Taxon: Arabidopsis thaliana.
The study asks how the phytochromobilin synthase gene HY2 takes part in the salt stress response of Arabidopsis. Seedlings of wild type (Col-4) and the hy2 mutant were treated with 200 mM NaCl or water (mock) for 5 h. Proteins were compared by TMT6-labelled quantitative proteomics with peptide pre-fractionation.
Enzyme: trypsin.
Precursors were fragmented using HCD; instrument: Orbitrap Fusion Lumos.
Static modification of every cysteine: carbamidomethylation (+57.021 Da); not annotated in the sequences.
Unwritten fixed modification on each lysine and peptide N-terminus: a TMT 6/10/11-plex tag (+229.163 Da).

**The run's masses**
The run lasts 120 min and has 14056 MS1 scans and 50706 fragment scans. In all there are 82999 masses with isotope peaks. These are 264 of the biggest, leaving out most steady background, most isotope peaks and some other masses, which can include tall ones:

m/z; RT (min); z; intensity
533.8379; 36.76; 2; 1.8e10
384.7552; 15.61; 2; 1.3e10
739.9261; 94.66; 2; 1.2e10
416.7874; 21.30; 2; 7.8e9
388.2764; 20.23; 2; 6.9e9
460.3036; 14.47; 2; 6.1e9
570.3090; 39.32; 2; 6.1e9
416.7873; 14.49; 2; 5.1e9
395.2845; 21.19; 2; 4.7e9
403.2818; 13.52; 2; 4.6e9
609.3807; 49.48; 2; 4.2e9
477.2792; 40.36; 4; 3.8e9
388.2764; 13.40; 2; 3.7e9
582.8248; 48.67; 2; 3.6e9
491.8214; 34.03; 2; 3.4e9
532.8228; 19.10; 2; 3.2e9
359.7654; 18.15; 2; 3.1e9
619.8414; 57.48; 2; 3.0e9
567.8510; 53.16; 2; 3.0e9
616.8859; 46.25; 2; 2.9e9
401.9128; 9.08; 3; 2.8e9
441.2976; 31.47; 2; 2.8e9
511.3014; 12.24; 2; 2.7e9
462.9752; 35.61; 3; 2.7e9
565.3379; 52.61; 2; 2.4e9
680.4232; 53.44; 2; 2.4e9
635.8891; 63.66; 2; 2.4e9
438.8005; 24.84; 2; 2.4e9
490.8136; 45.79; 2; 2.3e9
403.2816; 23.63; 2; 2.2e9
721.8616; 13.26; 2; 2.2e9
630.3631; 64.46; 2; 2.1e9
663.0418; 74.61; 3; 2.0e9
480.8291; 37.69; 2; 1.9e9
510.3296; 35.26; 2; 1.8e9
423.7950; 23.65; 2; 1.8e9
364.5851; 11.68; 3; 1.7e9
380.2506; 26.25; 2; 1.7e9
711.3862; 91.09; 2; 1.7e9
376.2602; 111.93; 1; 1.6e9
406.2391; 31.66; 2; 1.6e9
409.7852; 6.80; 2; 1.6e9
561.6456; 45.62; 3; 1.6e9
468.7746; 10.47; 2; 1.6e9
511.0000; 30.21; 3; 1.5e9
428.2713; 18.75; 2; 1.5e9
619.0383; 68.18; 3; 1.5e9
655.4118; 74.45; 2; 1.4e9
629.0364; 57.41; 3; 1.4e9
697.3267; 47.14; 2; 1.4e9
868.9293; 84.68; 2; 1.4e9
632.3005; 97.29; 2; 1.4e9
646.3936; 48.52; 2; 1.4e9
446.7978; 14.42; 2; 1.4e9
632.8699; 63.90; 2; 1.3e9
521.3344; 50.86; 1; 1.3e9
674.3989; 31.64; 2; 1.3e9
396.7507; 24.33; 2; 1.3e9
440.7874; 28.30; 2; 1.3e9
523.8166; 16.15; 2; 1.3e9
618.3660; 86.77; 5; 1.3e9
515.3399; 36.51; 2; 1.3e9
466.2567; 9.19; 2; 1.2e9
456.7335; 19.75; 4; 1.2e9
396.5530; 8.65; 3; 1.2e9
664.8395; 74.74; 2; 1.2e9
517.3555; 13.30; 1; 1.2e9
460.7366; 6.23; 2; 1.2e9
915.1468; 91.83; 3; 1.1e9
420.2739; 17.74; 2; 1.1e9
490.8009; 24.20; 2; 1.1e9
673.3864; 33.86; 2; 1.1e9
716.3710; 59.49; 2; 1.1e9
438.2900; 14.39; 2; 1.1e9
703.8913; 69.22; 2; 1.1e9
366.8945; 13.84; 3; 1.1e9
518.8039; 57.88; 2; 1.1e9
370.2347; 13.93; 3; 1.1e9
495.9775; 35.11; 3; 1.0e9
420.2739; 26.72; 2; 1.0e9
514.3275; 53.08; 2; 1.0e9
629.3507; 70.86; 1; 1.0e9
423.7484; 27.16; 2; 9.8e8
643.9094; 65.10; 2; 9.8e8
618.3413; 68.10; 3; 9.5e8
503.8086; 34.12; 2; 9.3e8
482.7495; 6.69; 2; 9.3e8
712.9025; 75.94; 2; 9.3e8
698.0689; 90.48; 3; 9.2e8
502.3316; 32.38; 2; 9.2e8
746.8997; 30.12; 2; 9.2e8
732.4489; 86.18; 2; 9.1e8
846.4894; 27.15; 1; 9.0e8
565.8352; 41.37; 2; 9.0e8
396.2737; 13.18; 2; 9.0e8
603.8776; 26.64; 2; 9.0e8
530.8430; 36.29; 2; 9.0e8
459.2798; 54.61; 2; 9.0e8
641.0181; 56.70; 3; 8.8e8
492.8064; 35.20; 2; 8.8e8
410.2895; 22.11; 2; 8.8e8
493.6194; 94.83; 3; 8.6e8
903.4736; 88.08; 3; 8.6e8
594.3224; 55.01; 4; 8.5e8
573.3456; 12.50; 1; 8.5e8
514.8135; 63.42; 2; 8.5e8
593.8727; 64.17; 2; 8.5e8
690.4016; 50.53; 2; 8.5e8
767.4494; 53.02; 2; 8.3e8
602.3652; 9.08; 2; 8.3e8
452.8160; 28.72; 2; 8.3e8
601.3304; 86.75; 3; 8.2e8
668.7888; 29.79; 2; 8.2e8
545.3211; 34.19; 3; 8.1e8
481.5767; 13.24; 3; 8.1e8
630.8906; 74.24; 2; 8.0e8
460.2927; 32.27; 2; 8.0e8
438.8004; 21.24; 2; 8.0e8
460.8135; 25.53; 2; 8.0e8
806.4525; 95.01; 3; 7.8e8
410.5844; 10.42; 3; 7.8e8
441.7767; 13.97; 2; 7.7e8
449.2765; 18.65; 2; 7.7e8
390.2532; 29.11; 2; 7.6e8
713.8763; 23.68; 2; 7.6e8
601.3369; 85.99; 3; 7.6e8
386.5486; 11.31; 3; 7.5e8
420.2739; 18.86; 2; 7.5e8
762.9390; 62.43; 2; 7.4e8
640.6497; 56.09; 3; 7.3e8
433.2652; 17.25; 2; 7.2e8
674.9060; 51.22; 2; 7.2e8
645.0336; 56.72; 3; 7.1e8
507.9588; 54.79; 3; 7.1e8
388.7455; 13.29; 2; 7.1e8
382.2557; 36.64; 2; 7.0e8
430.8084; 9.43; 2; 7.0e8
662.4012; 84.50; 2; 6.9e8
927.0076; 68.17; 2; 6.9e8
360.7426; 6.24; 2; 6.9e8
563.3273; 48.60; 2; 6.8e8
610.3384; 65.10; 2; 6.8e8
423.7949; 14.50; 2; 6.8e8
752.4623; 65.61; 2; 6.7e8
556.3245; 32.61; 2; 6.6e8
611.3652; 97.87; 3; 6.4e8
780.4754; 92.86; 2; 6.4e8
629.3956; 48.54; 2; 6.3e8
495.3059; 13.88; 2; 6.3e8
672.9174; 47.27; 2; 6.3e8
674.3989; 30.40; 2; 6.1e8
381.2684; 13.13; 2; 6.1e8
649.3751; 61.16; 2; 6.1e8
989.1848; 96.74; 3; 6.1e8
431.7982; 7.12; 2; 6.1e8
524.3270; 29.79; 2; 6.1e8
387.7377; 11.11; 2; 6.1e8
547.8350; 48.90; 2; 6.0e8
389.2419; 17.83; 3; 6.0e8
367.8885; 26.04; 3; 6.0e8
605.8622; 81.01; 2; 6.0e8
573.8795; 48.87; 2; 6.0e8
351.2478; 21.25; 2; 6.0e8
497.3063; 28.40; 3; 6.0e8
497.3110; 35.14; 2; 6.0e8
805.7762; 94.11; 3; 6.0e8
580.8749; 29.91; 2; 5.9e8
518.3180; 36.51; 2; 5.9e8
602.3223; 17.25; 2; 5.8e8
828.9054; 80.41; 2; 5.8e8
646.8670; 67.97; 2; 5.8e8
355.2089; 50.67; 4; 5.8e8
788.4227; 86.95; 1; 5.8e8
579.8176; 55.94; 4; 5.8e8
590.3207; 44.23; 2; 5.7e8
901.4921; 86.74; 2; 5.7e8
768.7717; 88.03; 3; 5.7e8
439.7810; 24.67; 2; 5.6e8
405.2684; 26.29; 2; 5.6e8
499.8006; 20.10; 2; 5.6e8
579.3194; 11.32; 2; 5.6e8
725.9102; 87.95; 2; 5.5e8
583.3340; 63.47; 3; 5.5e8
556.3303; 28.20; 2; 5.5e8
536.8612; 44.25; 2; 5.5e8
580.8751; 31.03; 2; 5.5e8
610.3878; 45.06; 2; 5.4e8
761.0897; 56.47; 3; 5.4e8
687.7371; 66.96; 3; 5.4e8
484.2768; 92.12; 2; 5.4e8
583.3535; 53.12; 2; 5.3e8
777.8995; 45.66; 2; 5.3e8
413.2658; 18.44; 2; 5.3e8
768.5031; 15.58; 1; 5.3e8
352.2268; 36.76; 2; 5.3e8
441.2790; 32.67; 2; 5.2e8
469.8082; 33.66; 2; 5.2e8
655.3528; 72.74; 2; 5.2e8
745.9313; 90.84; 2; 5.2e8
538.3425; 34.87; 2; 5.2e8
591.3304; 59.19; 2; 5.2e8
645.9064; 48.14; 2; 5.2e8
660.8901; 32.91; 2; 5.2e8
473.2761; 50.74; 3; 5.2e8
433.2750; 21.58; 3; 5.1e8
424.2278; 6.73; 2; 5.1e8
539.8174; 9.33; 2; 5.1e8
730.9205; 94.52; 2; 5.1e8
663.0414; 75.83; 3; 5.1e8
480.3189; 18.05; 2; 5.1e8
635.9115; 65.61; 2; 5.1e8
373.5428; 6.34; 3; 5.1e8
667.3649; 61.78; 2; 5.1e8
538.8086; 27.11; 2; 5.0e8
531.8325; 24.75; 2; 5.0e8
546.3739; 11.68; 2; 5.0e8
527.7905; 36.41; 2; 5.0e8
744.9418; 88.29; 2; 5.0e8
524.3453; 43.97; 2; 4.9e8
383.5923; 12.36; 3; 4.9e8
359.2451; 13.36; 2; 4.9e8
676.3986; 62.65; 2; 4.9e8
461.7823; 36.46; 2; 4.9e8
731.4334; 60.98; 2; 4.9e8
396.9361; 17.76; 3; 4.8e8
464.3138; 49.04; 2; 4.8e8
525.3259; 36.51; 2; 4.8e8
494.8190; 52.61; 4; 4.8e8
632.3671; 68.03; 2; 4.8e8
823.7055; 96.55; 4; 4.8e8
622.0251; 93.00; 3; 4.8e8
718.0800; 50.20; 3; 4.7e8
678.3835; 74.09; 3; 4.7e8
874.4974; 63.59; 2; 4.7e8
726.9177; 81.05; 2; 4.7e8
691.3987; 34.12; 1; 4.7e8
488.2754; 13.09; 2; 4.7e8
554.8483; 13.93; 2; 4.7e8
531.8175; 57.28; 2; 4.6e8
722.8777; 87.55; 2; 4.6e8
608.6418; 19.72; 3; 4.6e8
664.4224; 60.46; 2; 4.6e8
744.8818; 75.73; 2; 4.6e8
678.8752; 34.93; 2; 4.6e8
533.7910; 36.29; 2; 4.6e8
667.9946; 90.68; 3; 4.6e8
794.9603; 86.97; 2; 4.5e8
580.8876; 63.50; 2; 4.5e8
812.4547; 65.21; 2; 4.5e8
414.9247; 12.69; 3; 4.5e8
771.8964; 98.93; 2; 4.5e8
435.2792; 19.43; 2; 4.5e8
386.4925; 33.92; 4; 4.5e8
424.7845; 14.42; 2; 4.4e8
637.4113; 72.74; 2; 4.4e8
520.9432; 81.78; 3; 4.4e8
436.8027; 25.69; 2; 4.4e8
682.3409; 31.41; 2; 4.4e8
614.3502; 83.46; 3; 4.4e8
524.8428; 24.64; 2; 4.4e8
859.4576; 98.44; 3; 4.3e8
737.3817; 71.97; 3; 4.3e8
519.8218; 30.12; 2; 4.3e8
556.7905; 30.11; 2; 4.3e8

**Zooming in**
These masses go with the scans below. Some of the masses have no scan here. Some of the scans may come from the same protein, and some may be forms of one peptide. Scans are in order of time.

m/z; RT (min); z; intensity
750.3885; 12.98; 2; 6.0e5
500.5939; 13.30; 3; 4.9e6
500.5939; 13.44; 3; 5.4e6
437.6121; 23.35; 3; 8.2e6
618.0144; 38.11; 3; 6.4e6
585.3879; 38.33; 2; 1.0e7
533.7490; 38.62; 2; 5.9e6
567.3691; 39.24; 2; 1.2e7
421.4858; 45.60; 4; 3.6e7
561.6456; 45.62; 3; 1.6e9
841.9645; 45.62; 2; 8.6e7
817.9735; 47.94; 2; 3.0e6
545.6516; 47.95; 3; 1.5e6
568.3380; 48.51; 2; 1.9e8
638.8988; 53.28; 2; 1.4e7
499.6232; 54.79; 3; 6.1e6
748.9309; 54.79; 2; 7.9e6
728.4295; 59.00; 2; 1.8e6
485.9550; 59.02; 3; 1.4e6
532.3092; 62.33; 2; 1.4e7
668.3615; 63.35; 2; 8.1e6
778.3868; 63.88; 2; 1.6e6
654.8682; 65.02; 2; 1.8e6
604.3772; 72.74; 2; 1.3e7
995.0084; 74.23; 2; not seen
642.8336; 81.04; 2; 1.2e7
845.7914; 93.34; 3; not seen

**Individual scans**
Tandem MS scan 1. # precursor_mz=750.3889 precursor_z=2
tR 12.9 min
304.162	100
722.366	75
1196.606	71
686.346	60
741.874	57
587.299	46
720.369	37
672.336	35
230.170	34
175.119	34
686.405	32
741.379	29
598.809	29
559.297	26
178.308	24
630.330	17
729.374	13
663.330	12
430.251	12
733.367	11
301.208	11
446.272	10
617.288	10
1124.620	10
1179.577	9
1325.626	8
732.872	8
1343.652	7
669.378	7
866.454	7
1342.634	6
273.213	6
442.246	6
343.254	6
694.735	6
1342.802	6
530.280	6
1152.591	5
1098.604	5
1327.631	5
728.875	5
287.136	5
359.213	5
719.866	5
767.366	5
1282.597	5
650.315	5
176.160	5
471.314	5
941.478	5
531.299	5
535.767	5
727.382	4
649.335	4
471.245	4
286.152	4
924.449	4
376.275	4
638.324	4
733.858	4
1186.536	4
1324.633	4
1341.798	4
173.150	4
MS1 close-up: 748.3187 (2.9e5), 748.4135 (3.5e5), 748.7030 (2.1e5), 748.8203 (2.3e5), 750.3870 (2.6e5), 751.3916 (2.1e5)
Peak annotations: 175.12 (y(1)), 304.16 (y(2)), 617.29 (y(5)), 941.48 (y(8)), 471.25 (y(8)^2), 535.77 (y(9)^2), 301.21 (b(1)), 430.25 (b(2)), 559.30 (b(3)), 630.33 (b(4)), 727.38 (b(5)), 442.25 (b(6)^2), 1196.61 (b(9)), 598.81 (b(9)^2), 663.33 (b(10)^2), 286.15 (y(2)-H2O), 287.14 (y(2)-NH3), 924.45 (y(8)-NH3), 866.45 (b(6)-NH3), 1179.58 (b(9)-NH3), 273.21 (a(1)), 531.30 (a(3)), 741.38 (prec-H2O^2), 741.87 (prec-NH3^2), 230.17 (intact tag)
Suggested sequence: AEEAPRPTDER
Estimated confidence: 0.99

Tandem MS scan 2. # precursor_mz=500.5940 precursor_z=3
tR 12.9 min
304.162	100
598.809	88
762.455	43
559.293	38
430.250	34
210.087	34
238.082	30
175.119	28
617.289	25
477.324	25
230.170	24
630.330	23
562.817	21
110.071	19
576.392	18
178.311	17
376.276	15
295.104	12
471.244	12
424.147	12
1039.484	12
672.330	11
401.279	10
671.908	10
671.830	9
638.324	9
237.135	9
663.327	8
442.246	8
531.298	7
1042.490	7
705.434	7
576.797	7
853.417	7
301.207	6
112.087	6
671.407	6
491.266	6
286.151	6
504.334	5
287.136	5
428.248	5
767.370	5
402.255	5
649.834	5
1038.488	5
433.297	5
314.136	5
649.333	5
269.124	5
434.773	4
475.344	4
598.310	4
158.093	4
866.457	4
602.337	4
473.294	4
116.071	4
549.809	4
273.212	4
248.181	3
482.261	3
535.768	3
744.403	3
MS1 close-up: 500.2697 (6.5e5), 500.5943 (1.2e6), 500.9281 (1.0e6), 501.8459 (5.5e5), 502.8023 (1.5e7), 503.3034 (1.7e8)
Same neutral mass as scan 1, at another charge and at about the same time. Shared peaks include that scan's b(6)^2, b(9)^2, b(10)^2, y(1), y(2), y(5), y(8)^2 and y(9)^2.
Peak annotations: 175.12 (y(1)), 304.16 (y(2)), 617.29 (y(5)), 471.24 (y(8)^2), 535.77 (y(9)^2), 301.21 (b(1)), 430.25 (b(2)), 559.29 (b(3)), 630.33 (b(4)), 442.25 (b(6)^2), 598.81 (b(9)^2), 663.33 (b(10)^2), 158.09 (y(1)-NH3), 286.15 (y(2)-H2O), 287.14 (y(2)-NH3), 853.42 (y(7)-NH3), 866.46 (b(6)-NH3), 482.26 (b(7)-NH3^2), 273.21 (a(1)), 402.26 (a(2)), 531.30 (a(3)), 602.34 (a(4)), 314.14 (internal-PTD), 112.09 (imm(R-NH3)), 230.17 (intact tag)
Suggested sequence: AEEAPRPTDER
Estimated confidence: 0.99

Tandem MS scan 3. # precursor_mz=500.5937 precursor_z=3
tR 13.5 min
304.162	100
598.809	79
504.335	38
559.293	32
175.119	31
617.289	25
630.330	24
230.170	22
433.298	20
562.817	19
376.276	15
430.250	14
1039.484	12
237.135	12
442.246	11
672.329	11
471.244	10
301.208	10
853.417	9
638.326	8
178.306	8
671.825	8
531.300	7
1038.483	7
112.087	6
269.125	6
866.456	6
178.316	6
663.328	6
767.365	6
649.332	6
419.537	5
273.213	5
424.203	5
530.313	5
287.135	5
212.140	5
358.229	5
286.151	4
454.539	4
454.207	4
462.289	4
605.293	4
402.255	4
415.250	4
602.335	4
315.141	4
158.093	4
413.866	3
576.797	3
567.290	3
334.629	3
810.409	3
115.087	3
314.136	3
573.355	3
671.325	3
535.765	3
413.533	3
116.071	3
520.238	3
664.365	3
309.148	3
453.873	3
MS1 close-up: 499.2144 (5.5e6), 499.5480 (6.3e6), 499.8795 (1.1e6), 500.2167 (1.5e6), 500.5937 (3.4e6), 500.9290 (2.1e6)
The same precursor as scan 2. The peaks in common include that scan's b(6)^2, b(9)^2, b(10)^2, y(1), y(2), y(5), y(8)^2 and y(9)^2.
Peak annotations: 175.12 (y(1)), 304.16 (y(2)), 520.24 (y(4)), 617.29 (y(5)), 309.15 (y(5)^2), 471.24 (y(8)^2), 535.77 (y(9)^2), 301.21 (b(1)), 430.25 (b(2)), 559.29 (b(3)), 630.33 (b(4)), 442.25 (b(6)^2), 598.81 (b(9)^2), 663.33 (b(10)^2), 158.09 (y(1)-NH3), 286.15 (y(2)-H2O), 287.14 (y(2)-NH3), 853.42 (y(7)-NH3), 866.46 (b(6)-NH3), 273.21 (a(1)), 402.26 (a(2)), 531.30 (a(3)), 602.34 (a(4)), 314.14 (internal-PTD), 567.29 (internal-PRPTD), 112.09 (imm(R-NH3)), 230.17 (intact tag)
Suggested sequence: AEEAPRPTDER
Estimated confidence: 0.99

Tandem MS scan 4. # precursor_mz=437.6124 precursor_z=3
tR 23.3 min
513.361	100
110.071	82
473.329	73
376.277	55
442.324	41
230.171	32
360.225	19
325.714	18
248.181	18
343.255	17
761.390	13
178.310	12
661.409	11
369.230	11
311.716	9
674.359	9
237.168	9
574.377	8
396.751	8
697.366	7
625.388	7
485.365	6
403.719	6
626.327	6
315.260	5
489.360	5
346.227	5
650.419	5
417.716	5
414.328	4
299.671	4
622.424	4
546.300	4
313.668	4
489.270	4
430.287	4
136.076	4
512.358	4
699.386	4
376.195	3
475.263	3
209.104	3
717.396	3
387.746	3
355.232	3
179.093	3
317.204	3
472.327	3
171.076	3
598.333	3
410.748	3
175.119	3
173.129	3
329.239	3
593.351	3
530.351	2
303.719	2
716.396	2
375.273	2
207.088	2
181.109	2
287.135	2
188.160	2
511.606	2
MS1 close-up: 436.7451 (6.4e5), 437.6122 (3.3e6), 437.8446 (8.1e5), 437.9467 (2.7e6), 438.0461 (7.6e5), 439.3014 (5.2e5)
Peak annotations: 376.28 (y(1)), 473.33 (y(2)), 237.17 (y(2)^2), 574.38 (y(3)), 661.41 (y(4)), 343.26 (b(1)), 442.32 (b(2)), 513.36 (b(3)), 650.42 (b(4)), 325.71 (b(4)^2), 369.23 (b(5)^2), 360.23 (b(5)-H2O^2), 410.75 (b(6)-H2O^2), 315.26 (a(1)), 414.33 (a(2)), 485.37 (a(3)), 622.42 (a(4)), 181.11 (internal-AH-CO), 209.10 (internal-AH), 110.07 (imm(H)), 230.17 (intact tag)
Suggested sequence: LVAHSTPK
Estimated confidence: 0.50
Next best: IVAHSTPK (confidence 0.50)

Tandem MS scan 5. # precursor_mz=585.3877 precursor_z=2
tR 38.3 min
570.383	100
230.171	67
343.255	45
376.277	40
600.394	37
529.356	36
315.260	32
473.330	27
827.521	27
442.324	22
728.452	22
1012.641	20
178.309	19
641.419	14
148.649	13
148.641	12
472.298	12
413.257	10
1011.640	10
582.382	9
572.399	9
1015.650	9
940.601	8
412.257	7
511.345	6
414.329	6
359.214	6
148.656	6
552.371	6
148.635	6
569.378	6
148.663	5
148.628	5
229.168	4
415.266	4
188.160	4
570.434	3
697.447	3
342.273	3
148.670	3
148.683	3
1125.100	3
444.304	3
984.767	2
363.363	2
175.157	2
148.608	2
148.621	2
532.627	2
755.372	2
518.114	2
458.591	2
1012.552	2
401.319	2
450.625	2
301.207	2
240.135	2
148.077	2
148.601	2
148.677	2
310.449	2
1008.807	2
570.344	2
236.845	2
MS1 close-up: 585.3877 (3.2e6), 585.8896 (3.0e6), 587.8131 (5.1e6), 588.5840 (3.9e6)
Peak annotations: 376.28 (y(1)), 473.33 (y(2)), 570.38 (y(3)), 641.42 (y(4)), 728.45 (y(5)), 827.52 (y(6)), 343.26 (b(1)), 442.32 (b(2)), 529.36 (b(3)), 600.39 (b(4)), 697.45 (b(5)), 552.37 (y(3)-H2O), 511.35 (b(3)-H2O), 582.38 (b(4)-H2O), 315.26 (a(1)), 414.33 (a(2)), 572.40 (a(4)), 230.17 (intact tag)
Suggested sequence: IVSAPPK
Estimated confidence: 0.99

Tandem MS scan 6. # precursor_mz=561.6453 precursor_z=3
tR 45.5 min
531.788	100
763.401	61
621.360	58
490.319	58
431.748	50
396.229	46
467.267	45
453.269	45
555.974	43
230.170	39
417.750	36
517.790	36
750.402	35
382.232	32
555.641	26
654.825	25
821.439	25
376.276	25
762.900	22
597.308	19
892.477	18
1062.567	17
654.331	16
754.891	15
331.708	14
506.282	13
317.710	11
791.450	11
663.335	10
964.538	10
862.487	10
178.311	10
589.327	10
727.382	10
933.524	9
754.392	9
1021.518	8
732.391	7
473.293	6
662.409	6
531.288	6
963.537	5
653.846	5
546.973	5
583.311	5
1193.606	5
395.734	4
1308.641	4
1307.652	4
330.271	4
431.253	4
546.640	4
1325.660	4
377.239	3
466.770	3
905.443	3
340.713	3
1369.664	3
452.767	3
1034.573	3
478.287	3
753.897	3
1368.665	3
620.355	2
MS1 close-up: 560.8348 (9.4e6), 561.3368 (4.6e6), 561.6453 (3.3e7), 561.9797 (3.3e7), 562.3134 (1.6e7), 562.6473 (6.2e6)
Peak annotations: 376.28 (y(1)), 490.32 (y(2)), 621.36 (y(3)), 589.33 (y(9)^2), 506.28 (b(2)), 1062.57 (b(8)), 1193.61 (b(9)), 1307.65 (b(10)), 473.29 (y(2)-NH3), 478.29 (a(2)), 1034.57 (a(8)), 555.64 (prec-H2O^3), 555.97 (prec-NH3^3), 230.17 (intact tag)
Suggested sequence: EFALSN(deam)GLMNK
Estimated confidence: 0.95

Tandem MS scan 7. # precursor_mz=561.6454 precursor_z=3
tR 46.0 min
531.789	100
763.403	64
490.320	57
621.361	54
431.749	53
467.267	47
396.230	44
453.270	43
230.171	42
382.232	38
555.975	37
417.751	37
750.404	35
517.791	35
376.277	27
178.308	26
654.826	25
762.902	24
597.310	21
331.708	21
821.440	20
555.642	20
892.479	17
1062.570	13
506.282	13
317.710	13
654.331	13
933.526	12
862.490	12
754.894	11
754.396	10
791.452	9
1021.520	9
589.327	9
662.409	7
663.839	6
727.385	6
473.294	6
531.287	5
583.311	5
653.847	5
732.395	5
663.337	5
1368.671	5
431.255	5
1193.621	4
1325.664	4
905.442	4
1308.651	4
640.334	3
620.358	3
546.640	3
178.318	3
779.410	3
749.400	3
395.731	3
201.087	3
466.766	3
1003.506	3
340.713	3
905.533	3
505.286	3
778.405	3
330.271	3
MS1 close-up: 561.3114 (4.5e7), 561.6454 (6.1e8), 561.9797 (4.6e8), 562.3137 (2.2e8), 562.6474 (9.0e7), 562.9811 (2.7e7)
Same precursor as scan 6. Recurring here: scan 6's b(2), b(8), b(9), y(1), y(2), y(3) and y(9)^2.
Peak annotations: 376.28 (y(1)), 490.32 (y(2)), 621.36 (y(3)), 589.33 (y(9)^2), 506.28 (b(2)), 1062.57 (b(8)), 1193.62 (b(9)), 473.29 (y(2)-NH3), 555.64 (prec-H2O^3), 555.98 (prec-NH3^3), 230.17 (intact tag)
Suggested sequence: EFALSN(deam)GLMNK
Estimated confidence: 0.98

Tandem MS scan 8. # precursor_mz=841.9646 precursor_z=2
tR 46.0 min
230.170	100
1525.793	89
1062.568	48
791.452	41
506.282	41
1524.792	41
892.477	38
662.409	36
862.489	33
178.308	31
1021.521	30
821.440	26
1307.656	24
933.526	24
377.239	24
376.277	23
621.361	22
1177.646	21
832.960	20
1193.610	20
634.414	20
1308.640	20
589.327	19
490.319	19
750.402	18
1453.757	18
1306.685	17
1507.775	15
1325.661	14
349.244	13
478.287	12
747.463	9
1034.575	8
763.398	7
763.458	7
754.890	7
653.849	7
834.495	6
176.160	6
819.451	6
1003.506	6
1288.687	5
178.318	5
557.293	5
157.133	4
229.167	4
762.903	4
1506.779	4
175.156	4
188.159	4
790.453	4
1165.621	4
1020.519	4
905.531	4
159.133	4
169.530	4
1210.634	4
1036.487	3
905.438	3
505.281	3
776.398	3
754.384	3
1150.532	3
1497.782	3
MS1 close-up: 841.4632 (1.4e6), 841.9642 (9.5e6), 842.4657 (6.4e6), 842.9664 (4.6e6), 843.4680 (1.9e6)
Peak annotations: 376.28 (y(1)), 490.32 (y(2)), 621.36 (y(3)), 1177.65 (y(9)), 589.33 (y(9)^2), 1306.69 (y(10)), 653.85 (y(10)^2), 377.24 (b(1)), 506.28 (b(2)), 1062.57 (b(8)), 1193.61 (b(9)), 1307.66 (b(10)), 1288.69 (y(10)-H2O), 349.24 (a(1)), 478.29 (a(2)), 1034.58 (a(8)), 1165.62 (a(9)), 832.96 (prec-H2O^2), 230.17 (intact tag)
Suggested sequence: FEALSN(deam)GLMNK
Estimated confidence: 0.75
Next best: something else (confidence 0.25)

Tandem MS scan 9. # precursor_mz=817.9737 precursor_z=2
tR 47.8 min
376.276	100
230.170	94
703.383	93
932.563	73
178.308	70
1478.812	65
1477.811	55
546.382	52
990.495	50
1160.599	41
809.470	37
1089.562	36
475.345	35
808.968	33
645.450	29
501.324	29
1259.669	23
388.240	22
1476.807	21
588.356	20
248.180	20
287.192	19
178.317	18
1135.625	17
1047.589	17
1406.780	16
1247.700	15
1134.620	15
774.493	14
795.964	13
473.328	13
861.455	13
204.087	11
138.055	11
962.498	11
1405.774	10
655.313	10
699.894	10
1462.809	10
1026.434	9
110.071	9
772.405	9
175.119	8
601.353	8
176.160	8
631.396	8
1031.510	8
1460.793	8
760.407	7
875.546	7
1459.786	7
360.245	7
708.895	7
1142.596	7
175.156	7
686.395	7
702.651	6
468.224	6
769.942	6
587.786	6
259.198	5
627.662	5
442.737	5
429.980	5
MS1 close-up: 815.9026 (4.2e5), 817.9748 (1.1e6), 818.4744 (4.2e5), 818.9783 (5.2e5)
Peak annotations: 376.28 (y(1)), 475.35 (y(2)), 546.38 (y(3)), 645.45 (y(4)), 774.49 (y(5)), 875.55 (y(6)), 932.56 (y(7)), 1047.59 (y(8)), 1134.62 (y(9)), 1247.70 (y(10)), 287.19 (b(1)), 388.24 (b(2)), 501.32 (b(3)), 588.36 (b(4)), 703.38 (b(5)), 760.41 (b(6)), 861.46 (b(7)), 990.50 (b(8)), 1089.56 (b(9)), 1160.60 (b(10)), 1259.67 (b(11)), 1142.60 (b(10)-H2O), 259.20 (a(1)), 360.25 (a(2)), 473.33 (a(3)), 962.50 (a(8)), 808.97 (prec-H2O^2), 230.17 (intact tag), 809.47 (prec-H2O^2 13C), 1135.63 (y(9) 13C)
Suggested sequence: GTLSDGTEVAVK
Estimated confidence: 0.99

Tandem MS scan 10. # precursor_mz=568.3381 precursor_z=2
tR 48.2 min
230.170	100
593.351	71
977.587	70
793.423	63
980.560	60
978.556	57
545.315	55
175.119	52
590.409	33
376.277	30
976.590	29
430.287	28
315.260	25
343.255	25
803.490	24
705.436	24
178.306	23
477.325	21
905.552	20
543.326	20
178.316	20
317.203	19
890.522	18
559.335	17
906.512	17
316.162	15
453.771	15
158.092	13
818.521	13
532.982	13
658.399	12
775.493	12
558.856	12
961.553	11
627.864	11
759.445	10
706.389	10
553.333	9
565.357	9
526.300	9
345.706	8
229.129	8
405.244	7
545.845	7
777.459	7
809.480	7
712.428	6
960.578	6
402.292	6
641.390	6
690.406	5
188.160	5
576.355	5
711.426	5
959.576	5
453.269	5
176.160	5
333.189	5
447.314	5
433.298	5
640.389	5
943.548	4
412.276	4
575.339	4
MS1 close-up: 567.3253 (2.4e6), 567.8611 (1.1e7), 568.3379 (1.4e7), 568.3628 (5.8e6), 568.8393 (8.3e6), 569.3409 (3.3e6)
Peak annotations: 175.12 (y(1)), 333.19 (y(3)), 543.33 (y(5)), 706.39 (y(6)), 793.42 (y(7)), 343.26 (b(1)), 430.29 (b(2)), 593.35 (b(3)), 690.41 (b(4)), 803.49 (b(5)), 890.52 (b(6)), 961.55 (b(7)), 158.09 (y(1)-NH3), 229.13 (y(2)-NH3), 316.16 (y(3)-NH3), 526.30 (y(5)-NH3), 412.28 (b(2)-H2O), 575.34 (b(3)-H2O), 943.55 (b(7)-H2O), 315.26 (a(1)), 402.29 (a(2)), 565.36 (a(3)), 775.49 (a(5)), 559.34 (prec-H2O^2), 230.17 (intact tag)
Suggested sequence: ISYPISAR
Estimated confidence: 0.99

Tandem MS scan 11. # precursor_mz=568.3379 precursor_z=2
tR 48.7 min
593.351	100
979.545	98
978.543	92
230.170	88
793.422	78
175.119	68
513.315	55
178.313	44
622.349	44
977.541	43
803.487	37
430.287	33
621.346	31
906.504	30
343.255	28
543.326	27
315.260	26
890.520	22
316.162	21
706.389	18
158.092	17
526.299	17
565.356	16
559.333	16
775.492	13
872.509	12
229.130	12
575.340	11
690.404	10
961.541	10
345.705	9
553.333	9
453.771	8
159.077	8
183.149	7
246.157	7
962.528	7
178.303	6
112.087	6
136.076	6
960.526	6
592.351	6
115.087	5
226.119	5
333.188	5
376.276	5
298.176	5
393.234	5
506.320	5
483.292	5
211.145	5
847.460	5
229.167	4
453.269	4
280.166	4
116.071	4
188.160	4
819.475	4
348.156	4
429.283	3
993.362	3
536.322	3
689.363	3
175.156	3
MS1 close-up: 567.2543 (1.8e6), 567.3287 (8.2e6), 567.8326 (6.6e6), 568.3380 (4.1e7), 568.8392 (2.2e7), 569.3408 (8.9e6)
The same precursor as scan 10. Recurring here: scan 10's b(4), b(5), b(6), y(1), y(3), y(5), y(6) and y(7).
Peak annotations: 175.12 (y(1)), 246.16 (y(2)), 333.19 (y(3)), 543.33 (y(5)), 706.39 (y(6)), 793.42 (y(7)), 343.26 (b(1)), 430.29 (b(2)), 593.35 (b(3)), 690.40 (b(4)), 803.49 (b(5)), 890.52 (b(6)), 158.09 (y(1)-NH3), 229.13 (y(2)-NH3), 316.16 (y(3)-NH3), 526.30 (y(5)-NH3), 689.36 (y(6)-NH3), 575.34 (b(3)-H2O), 872.51 (b(6)-H2O), 315.26 (a(1)), 565.36 (a(3)), 775.49 (a(5)), 559.33 (prec-H2O^2), 159.08 (internal-SA), 183.15 (internal-PI-CO), 211.15 (internal-PI), 280.17 (internal-PIS-H2O), 298.18 (internal-PIS), 348.16 (internal-SYP), 112.09 (imm(R-NH3)), 136.08 (imm(Y)), 230.17 (intact tag)
Suggested sequence: ISYPISAR
Estimated confidence: 0.99

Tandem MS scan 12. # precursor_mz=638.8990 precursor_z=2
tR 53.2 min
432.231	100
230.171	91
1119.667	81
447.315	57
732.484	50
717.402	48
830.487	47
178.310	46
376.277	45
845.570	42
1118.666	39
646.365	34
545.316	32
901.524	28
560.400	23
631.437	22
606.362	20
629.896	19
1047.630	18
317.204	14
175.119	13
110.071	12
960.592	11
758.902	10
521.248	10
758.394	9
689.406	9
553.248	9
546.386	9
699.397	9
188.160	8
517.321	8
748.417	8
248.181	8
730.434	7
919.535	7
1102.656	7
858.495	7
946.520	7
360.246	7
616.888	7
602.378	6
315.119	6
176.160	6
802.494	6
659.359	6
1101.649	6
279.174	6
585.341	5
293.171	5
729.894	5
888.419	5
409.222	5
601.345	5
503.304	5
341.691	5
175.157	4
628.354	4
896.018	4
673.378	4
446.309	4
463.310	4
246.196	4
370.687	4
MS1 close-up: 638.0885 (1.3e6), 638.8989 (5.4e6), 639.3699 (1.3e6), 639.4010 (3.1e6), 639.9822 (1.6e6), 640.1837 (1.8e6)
Peak annotations: 376.28 (y(1)), 447.32 (y(2)), 560.40 (y(3)), 631.44 (y(4)), 732.48 (y(5)), 845.57 (y(6)), 960.59 (y(7)), 317.20 (b(1)), 432.23 (b(2)), 545.32 (b(3)), 646.37 (b(4)), 717.40 (b(5)), 830.49 (b(6)), 901.52 (b(7)), 628.35 (b(4)-H2O), 699.40 (b(5)-H2O), 517.32 (a(3)), 689.41 (a(5)), 802.49 (a(6)), 629.90 (prec-H2O^2), 230.17 (intact tag)
Suggested sequence: SDITALAK
Estimated confidence: 0.99

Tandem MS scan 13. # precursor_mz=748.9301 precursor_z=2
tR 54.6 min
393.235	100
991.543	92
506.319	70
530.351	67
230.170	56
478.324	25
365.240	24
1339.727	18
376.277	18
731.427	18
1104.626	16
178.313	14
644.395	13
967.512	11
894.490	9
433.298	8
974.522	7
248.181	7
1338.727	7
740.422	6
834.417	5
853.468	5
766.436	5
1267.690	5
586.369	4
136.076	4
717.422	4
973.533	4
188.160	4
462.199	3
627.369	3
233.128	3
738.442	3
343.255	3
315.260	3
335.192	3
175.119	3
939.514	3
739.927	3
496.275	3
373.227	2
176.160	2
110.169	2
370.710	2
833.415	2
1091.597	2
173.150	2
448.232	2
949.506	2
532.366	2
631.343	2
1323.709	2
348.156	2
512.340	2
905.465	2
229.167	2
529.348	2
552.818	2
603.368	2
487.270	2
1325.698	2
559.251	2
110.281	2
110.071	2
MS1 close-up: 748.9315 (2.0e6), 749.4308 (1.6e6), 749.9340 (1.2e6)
Peak annotations: 376.28 (y(1)), 433.30 (y(2)), 530.35 (y(3)), 644.40 (y(4)), 731.43 (y(5)), 894.49 (y(6)), 991.54 (y(7)), 496.28 (y(7)^2), 1104.63 (y(8)), 552.82 (y(8)^2), 393.24 (b(1)), 506.32 (b(2)), 603.37 (b(3)), 766.44 (b(4)), 853.47 (b(5)), 967.51 (b(6)), 512.34 (y(3)-H2O), 627.37 (y(4)-NH3), 973.53 (y(7)-H2O), 974.52 (y(7)-NH3), 487.27 (y(7)-H2O^2), 949.51 (b(6)-H2O), 365.24 (a(1)), 478.32 (a(2)), 738.44 (a(4)), 939.51 (a(6)), 739.93 (prec-H2O^2), 740.42 (prec-NH3^2), 348.16 (internal-PYS), 462.20 (internal-PYSN), 559.25 (internal-PYSNP), 136.08 (imm(Y)), 230.17 (intact tag)
Suggested sequence: YIPYSNPGK
Estimated confidence: 0.99

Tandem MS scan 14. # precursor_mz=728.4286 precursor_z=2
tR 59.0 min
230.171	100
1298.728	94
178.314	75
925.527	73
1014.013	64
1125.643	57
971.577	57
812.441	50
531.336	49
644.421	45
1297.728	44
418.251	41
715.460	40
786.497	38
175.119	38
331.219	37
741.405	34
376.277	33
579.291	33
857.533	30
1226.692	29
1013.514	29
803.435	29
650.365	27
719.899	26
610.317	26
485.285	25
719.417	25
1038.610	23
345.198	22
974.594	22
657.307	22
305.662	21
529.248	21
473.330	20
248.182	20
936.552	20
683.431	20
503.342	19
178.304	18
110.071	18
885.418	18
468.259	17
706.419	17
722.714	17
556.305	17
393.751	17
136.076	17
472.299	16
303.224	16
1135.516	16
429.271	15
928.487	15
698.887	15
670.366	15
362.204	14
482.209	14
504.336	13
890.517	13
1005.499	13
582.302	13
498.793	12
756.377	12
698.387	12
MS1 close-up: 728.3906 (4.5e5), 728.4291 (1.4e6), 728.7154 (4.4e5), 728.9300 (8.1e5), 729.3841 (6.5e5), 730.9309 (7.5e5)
Peak annotations: 175.12 (y(1)), 485.29 (y(5)), 670.37 (y(7)), 741.41 (y(8)), 812.44 (y(9)), 925.53 (y(10)), 1038.61 (y(11)), 1125.64 (y(12)), 331.22 (b(1)), 418.25 (b(2)), 531.34 (b(3)), 644.42 (b(4)), 715.46 (b(5)), 786.50 (b(6)), 857.53 (b(7)), 971.58 (b(8)), 468.26 (y(5)-NH3), 582.30 (y(6)-NH3), 303.22 (a(1)), 503.34 (a(3)), 230.17 (intact tag)
Suggested sequence: TSILAAANPVGGR
Estimated confidence: 0.99

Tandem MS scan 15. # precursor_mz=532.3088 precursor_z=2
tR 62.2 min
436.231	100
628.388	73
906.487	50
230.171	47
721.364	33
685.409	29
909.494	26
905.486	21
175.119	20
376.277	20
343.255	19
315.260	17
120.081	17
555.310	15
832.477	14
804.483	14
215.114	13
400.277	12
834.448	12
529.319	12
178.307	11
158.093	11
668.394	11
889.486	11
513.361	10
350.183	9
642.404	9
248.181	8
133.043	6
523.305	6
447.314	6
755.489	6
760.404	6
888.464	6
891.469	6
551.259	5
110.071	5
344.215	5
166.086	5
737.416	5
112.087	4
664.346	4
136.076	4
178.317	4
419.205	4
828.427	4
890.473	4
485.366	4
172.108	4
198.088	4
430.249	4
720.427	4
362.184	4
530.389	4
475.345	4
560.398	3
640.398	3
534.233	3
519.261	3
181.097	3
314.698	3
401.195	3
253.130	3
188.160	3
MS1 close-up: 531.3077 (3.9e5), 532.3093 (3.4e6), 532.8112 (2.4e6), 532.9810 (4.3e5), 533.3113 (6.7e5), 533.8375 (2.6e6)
Peak annotations: 175.12 (y(1)), 664.35 (y(6)), 721.36 (y(7)), 343.26 (b(1)), 400.28 (b(2)), 832.48 (b(6)), 158.09 (y(1)-NH3), 215.11 (y(2)-NH3), 315.26 (a(1)), 804.48 (a(6)), 523.31 (prec-H2O^2), 112.09 (imm(R-NH3)), 230.17 (intact tag)
Suggested sequence: IGTMSLGR
Estimated confidence: 0.25
Next best: IGTWTTR (confidence 0.15); something else (confidence 0.60)

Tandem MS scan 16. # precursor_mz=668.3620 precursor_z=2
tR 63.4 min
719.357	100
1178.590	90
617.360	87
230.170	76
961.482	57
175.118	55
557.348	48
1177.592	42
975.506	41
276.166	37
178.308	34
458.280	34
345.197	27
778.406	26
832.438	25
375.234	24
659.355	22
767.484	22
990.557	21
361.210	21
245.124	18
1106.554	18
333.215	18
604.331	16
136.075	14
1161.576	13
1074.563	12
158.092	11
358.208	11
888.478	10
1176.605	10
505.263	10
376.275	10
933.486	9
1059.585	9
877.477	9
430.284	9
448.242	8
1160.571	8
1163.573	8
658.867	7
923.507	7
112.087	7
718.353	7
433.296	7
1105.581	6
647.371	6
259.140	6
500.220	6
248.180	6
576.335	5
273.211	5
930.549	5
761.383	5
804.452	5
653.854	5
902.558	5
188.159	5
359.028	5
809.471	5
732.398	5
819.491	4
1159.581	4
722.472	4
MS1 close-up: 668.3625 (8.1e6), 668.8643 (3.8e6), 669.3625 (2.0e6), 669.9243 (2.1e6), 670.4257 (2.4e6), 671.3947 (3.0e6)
Peak annotations: 175.12 (y(1)), 375.23 (y(3)), 617.36 (y(5)), 888.48 (y(8)), 975.51 (y(9)), 361.21 (b(1)), 448.24 (b(2)), 505.26 (b(3)), 604.33 (b(4)), 719.36 (b(5)), 832.44 (b(6)), 961.48 (b(7)), 1074.56 (b(8)), 158.09 (y(1)-NH3), 245.12 (y(2)-NH3), 358.21 (y(3)-NH3), 333.22 (a(1)), 576.34 (a(4)), 804.45 (a(6)), 933.49 (a(7)), 659.36 (prec-H2O^2), 112.09 (imm(R-NH3)), 230.17 (intact tag)
Suggested sequence: MSGVDLELSR
Estimated confidence: 0.99
Looks chimeric with: DIVPLYETR, 2+, precursor 667.88. Ions: 276.17 (y(2)), 458.28 (b(2)), 557.35 (b(3)), 767.48 (b(5)), 778.41 (y(6)), 877.48 (y(7)), 930.55 (b(6)), 990.56 (y(8)), 1059.59 (b(7))

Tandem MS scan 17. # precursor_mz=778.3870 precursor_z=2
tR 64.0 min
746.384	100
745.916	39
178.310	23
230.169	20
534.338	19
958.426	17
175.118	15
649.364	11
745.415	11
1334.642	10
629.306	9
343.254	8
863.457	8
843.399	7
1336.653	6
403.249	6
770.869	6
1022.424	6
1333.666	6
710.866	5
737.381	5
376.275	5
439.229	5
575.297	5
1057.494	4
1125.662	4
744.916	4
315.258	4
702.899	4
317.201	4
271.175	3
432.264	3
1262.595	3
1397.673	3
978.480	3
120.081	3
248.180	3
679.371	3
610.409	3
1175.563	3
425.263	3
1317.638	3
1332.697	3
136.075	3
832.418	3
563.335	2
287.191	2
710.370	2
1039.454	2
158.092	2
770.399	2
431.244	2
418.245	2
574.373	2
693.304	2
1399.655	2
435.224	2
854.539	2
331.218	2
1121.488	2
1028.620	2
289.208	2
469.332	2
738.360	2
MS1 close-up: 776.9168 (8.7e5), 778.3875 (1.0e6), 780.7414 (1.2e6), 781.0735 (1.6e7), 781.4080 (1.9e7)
Peak annotations: 175.12 (y(1)), 534.34 (y(4)), 649.36 (y(5)), 863.46 (y(7)), 978.48 (y(8)), 317.20 (b(1)), 431.24 (b(2)), 693.30 (b(4)), 1022.42 (b(7)), 1121.49 (b(8)), 158.09 (y(1)-NH3), 271.18 (y(2)-NH3), 418.25 (y(3)-NH3), 746.38 (y(6)-H2O), 1175.56 (y(10)-CH4SO), 629.31 (b(4)-CH4SO), 843.40 (b(6)-CH4SO), 958.43 (b(7)-CH4SO), 1057.49 (b(8)-CH4SO), 1317.64 (b(10)-CH4SO), 289.21 (a(1)), 403.25 (a(2)), 120.08 (imm(F)), 230.17 (intact tag)
Suggested sequence: SNM(ox)DVDDVFLR
Estimated confidence: 0.99

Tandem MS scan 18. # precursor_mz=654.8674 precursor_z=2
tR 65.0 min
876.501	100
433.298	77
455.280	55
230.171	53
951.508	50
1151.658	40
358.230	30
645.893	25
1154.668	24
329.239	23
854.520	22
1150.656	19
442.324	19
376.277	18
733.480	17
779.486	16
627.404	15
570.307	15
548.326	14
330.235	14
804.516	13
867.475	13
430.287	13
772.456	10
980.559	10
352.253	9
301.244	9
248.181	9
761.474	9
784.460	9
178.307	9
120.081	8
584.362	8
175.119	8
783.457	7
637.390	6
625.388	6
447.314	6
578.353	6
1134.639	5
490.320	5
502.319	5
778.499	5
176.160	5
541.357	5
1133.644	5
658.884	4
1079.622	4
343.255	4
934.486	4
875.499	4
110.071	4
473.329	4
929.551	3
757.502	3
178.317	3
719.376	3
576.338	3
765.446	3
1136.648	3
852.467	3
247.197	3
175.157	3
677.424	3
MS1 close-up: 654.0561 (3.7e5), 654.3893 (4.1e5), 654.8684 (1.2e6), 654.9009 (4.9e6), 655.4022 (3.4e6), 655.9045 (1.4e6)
Peak annotations: 175.12 (y(1)), 951.51 (y(8)), 358.23 (b(1)), 455.28 (b(2)), 625.39 (b(4)), 772.46 (b(5)), 934.49 (y(8)-NH3), 330.24 (a(1)), 120.08 (imm(F)), 230.17 (intact tag)
Suggested sequence: QPGLFFQSR
Estimated confidence: 0.98

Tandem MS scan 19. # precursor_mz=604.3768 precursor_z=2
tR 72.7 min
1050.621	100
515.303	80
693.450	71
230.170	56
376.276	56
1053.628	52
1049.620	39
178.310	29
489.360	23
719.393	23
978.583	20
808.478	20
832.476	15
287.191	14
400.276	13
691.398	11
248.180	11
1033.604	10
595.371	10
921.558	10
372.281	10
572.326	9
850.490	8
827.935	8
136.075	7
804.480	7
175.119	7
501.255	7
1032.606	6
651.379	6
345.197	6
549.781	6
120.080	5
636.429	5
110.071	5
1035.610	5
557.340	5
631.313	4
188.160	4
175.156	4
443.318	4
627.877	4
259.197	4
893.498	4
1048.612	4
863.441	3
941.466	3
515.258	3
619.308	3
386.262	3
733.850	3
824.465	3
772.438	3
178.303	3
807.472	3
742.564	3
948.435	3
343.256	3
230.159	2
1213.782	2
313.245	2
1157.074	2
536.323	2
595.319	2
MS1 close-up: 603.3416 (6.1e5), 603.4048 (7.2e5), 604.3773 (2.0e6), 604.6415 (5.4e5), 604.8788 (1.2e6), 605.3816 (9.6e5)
Peak annotations: 376.28 (y(1)), 489.36 (y(2)), 636.43 (y(3)), 693.45 (y(4)), 808.48 (y(5)), 921.56 (y(6)), 287.19 (b(1)), 400.28 (b(2)), 515.30 (b(3)), 572.33 (b(4)), 719.39 (b(5)), 832.48 (b(6)), 259.20 (a(1)), 372.28 (a(2)), 691.40 (a(5)), 804.48 (a(6)), 595.37 (prec-H2O^2), 120.08 (imm(F)), 230.17 (intact tag)
Suggested sequence: GLDGFIK
Estimated confidence: 0.99

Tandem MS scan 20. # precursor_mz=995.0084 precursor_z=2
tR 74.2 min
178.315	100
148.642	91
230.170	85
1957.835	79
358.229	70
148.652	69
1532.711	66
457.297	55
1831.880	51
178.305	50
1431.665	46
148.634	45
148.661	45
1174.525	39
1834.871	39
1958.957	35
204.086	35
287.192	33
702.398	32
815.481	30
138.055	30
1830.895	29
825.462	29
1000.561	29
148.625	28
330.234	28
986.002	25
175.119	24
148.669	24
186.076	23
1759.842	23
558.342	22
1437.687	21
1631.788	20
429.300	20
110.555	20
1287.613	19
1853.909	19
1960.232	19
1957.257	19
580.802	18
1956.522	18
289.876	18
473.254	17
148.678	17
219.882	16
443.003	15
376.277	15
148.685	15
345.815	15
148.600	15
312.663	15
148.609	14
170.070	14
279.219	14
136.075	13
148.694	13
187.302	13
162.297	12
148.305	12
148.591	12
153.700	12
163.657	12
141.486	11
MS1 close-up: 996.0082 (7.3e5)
Peak annotations: 175.12 (y(1)), 1174.53 (y(9)), 1287.61 (y(10)), 1431.67 (y(12)), 1532.71 (y(13)), 1631.79 (y(14)), 287.19 (b(1)), 358.23 (b(2)), 457.30 (b(3)), 558.34 (b(4)), 702.40 (b(6)), 815.48 (b(7)), 1000.56 (b(9)), 1437.69 (b(12)), 330.23 (a(2)), 429.30 (a(3)), 986.00 (prec-H2O^2), 136.08 (imm(Y)), 230.17 (intact tag)
Suggested sequence: GAVTGSLGQCYNYLTR
Estimated confidence: 0.99

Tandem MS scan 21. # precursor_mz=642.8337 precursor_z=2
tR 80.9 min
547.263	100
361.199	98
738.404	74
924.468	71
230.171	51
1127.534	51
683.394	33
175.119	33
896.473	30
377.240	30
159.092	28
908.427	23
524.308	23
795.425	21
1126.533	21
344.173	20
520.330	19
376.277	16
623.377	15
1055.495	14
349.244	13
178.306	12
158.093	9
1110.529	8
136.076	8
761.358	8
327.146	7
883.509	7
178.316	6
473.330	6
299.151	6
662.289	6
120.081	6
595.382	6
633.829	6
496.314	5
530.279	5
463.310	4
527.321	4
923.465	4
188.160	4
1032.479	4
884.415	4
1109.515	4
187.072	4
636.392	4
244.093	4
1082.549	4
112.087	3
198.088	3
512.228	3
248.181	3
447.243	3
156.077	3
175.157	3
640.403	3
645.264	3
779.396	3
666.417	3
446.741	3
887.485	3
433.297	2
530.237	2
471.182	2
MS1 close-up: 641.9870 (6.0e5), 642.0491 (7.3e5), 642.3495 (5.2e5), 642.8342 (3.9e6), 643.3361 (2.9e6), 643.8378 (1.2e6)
Peak annotations: 175.12 (y(1)), 361.20 (y(2)), 547.26 (y(4)), 662.29 (y(5)), 761.36 (y(6)), 908.43 (y(7)), 377.24 (b(1)), 524.31 (b(2)), 623.38 (b(3)), 738.40 (b(4)), 795.43 (b(5)), 924.47 (b(6)), 158.09 (y(1)-NH3), 344.17 (y(2)-NH3), 530.24 (y(4)-NH3), 645.26 (y(5)-NH3), 349.24 (a(1)), 496.31 (a(2)), 595.38 (a(3)), 896.47 (a(6)), 633.83 (prec-H2O^2), 187.07 (internal-GE), 112.09 (imm(R-NH3)), 120.08 (imm(F)), 159.09 (imm(W)), 230.17 (intact tag)
Suggested sequence: FFVDGEWR
Estimated confidence: 0.99

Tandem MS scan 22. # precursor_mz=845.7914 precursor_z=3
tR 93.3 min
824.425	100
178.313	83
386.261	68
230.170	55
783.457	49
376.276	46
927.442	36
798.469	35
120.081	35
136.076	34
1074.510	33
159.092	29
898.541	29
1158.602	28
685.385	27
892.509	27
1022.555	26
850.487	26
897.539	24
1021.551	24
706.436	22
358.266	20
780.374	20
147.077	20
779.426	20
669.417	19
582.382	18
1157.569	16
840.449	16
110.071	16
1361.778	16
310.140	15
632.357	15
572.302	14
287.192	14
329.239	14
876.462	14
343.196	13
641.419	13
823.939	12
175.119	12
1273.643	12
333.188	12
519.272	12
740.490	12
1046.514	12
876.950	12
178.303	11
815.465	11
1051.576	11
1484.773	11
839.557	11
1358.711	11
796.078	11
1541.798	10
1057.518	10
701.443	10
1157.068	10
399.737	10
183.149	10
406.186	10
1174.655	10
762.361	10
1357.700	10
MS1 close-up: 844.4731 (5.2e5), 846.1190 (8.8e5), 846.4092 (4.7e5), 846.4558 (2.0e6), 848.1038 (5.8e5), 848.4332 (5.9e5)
Peak annotations: 175.12 (y(1)), 406.19 (y(3)), 519.27 (y(4)), 632.36 (y(5)), 779.43 (y(6)), 892.51 (y(7)), 1021.55 (y(8)), 1158.60 (y(9)), 1273.64 (y(10)), 287.19 (b(1)), 386.26 (b(2)), 582.38 (b(4)), 669.42 (b(5)), 783.46 (b(6)), 1051.58 (b(9)), 358.27 (a(2)), 641.42 (a(5)), 110.07 (imm(H)), 120.08 (imm(F)), 230.17 (intact tag), 1022.56 (y(8) 13C)
Suggested sequence: GVPVSNPNGPLDHELFLLCAR via the M+1 peak
Estimated confidence: 0.90

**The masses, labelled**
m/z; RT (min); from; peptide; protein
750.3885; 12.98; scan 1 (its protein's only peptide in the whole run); AEEAPRPTDER; SOUL-1 (rests on one peptide)
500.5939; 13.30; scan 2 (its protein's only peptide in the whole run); AEEAPRPTDER; SOUL-1 (rests on one peptide)
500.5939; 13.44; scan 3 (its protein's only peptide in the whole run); AEEAPRPTDER; SOUL-1 (rests on one peptide)
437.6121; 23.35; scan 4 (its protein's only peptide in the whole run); LVAHSTPK (I or L uncertain); GEBPL (rests on one peptide)
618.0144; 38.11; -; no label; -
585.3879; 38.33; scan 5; IVSAPPK; hypothetical protein (A0A7G2DS93)
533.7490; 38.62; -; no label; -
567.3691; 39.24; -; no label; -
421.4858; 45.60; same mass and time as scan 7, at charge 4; EFALSN(deam)GLMNK; REM10
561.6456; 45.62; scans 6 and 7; EFALSN(deam)GLMNK; REM10
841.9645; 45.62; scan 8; FEALSN(deam)GLMNK (uncertain); -
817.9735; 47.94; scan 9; GTLSDGTEVAVK; CRK10
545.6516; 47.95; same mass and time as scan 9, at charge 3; GTLSDGTEVAVK; CRK10
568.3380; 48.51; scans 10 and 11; ISYPISAR; LTP5
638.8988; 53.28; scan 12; SDITALAK; hypothetical protein (A0A7G2DS93)
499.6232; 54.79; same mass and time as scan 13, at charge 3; YIPYSNPGK; hypothetical protein (A0A7G2DS93)
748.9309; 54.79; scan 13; YIPYSNPGK; hypothetical protein (A0A7G2DS93)
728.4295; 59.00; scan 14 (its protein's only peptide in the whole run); TSILAAANPVGGR; MCM6 (rests on one peptide)
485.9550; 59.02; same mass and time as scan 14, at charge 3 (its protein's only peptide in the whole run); TSILAAANPVGGR; MCM6 (rests on one peptide)
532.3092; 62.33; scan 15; IGTMSLGR (only a guess); REM10, if the peptide is right
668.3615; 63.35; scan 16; MSGVDLELSR; hypothetical protein (A0A7G2DS93)
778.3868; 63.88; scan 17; SNM(ox)DVDDVFLR; hypothetical protein (A0A7G2DS93)
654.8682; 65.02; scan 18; QPGLFFQSR; CRK10
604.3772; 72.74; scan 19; GLDGFIK; hypothetical protein (A0A7G2DS93)
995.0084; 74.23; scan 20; GAVTGSLGQCYNYLTR; LTP5
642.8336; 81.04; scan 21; FFVDGEWR; hypothetical protein (A0A7G2DS93)
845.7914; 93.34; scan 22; GVPVSNPNGPLDHELFLLCAR via the M+1 peak; hypothetical protein (A0A7G2DS93)

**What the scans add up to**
- Scans 5, 12, 13, 16, 17, 19, 21 and 22: 8 peptides of hypothetical protein (AT9943_LOCUS730, A0A7G2DS93). These scans cover residues 74-81, 119-129, 141-150, 394-401, 899-919, 1053-1059, 1071-1079 and 1208-1214 of its 1419 residues.
- Scans 9 and 18: 2 peptides of Cysteine-rich receptor-like protein kinase 10 (CRK10, Q8GYA4). These scans cover residues 365-376 and 631-639 of its 669 residues.
- Scans 10, 11 and 20: 2 peptides of Non-specific lipid-transfer protein 5 (LTP5, Q9XFS7). These scans cover residues 30-45 and 104-111 of its 118 residues.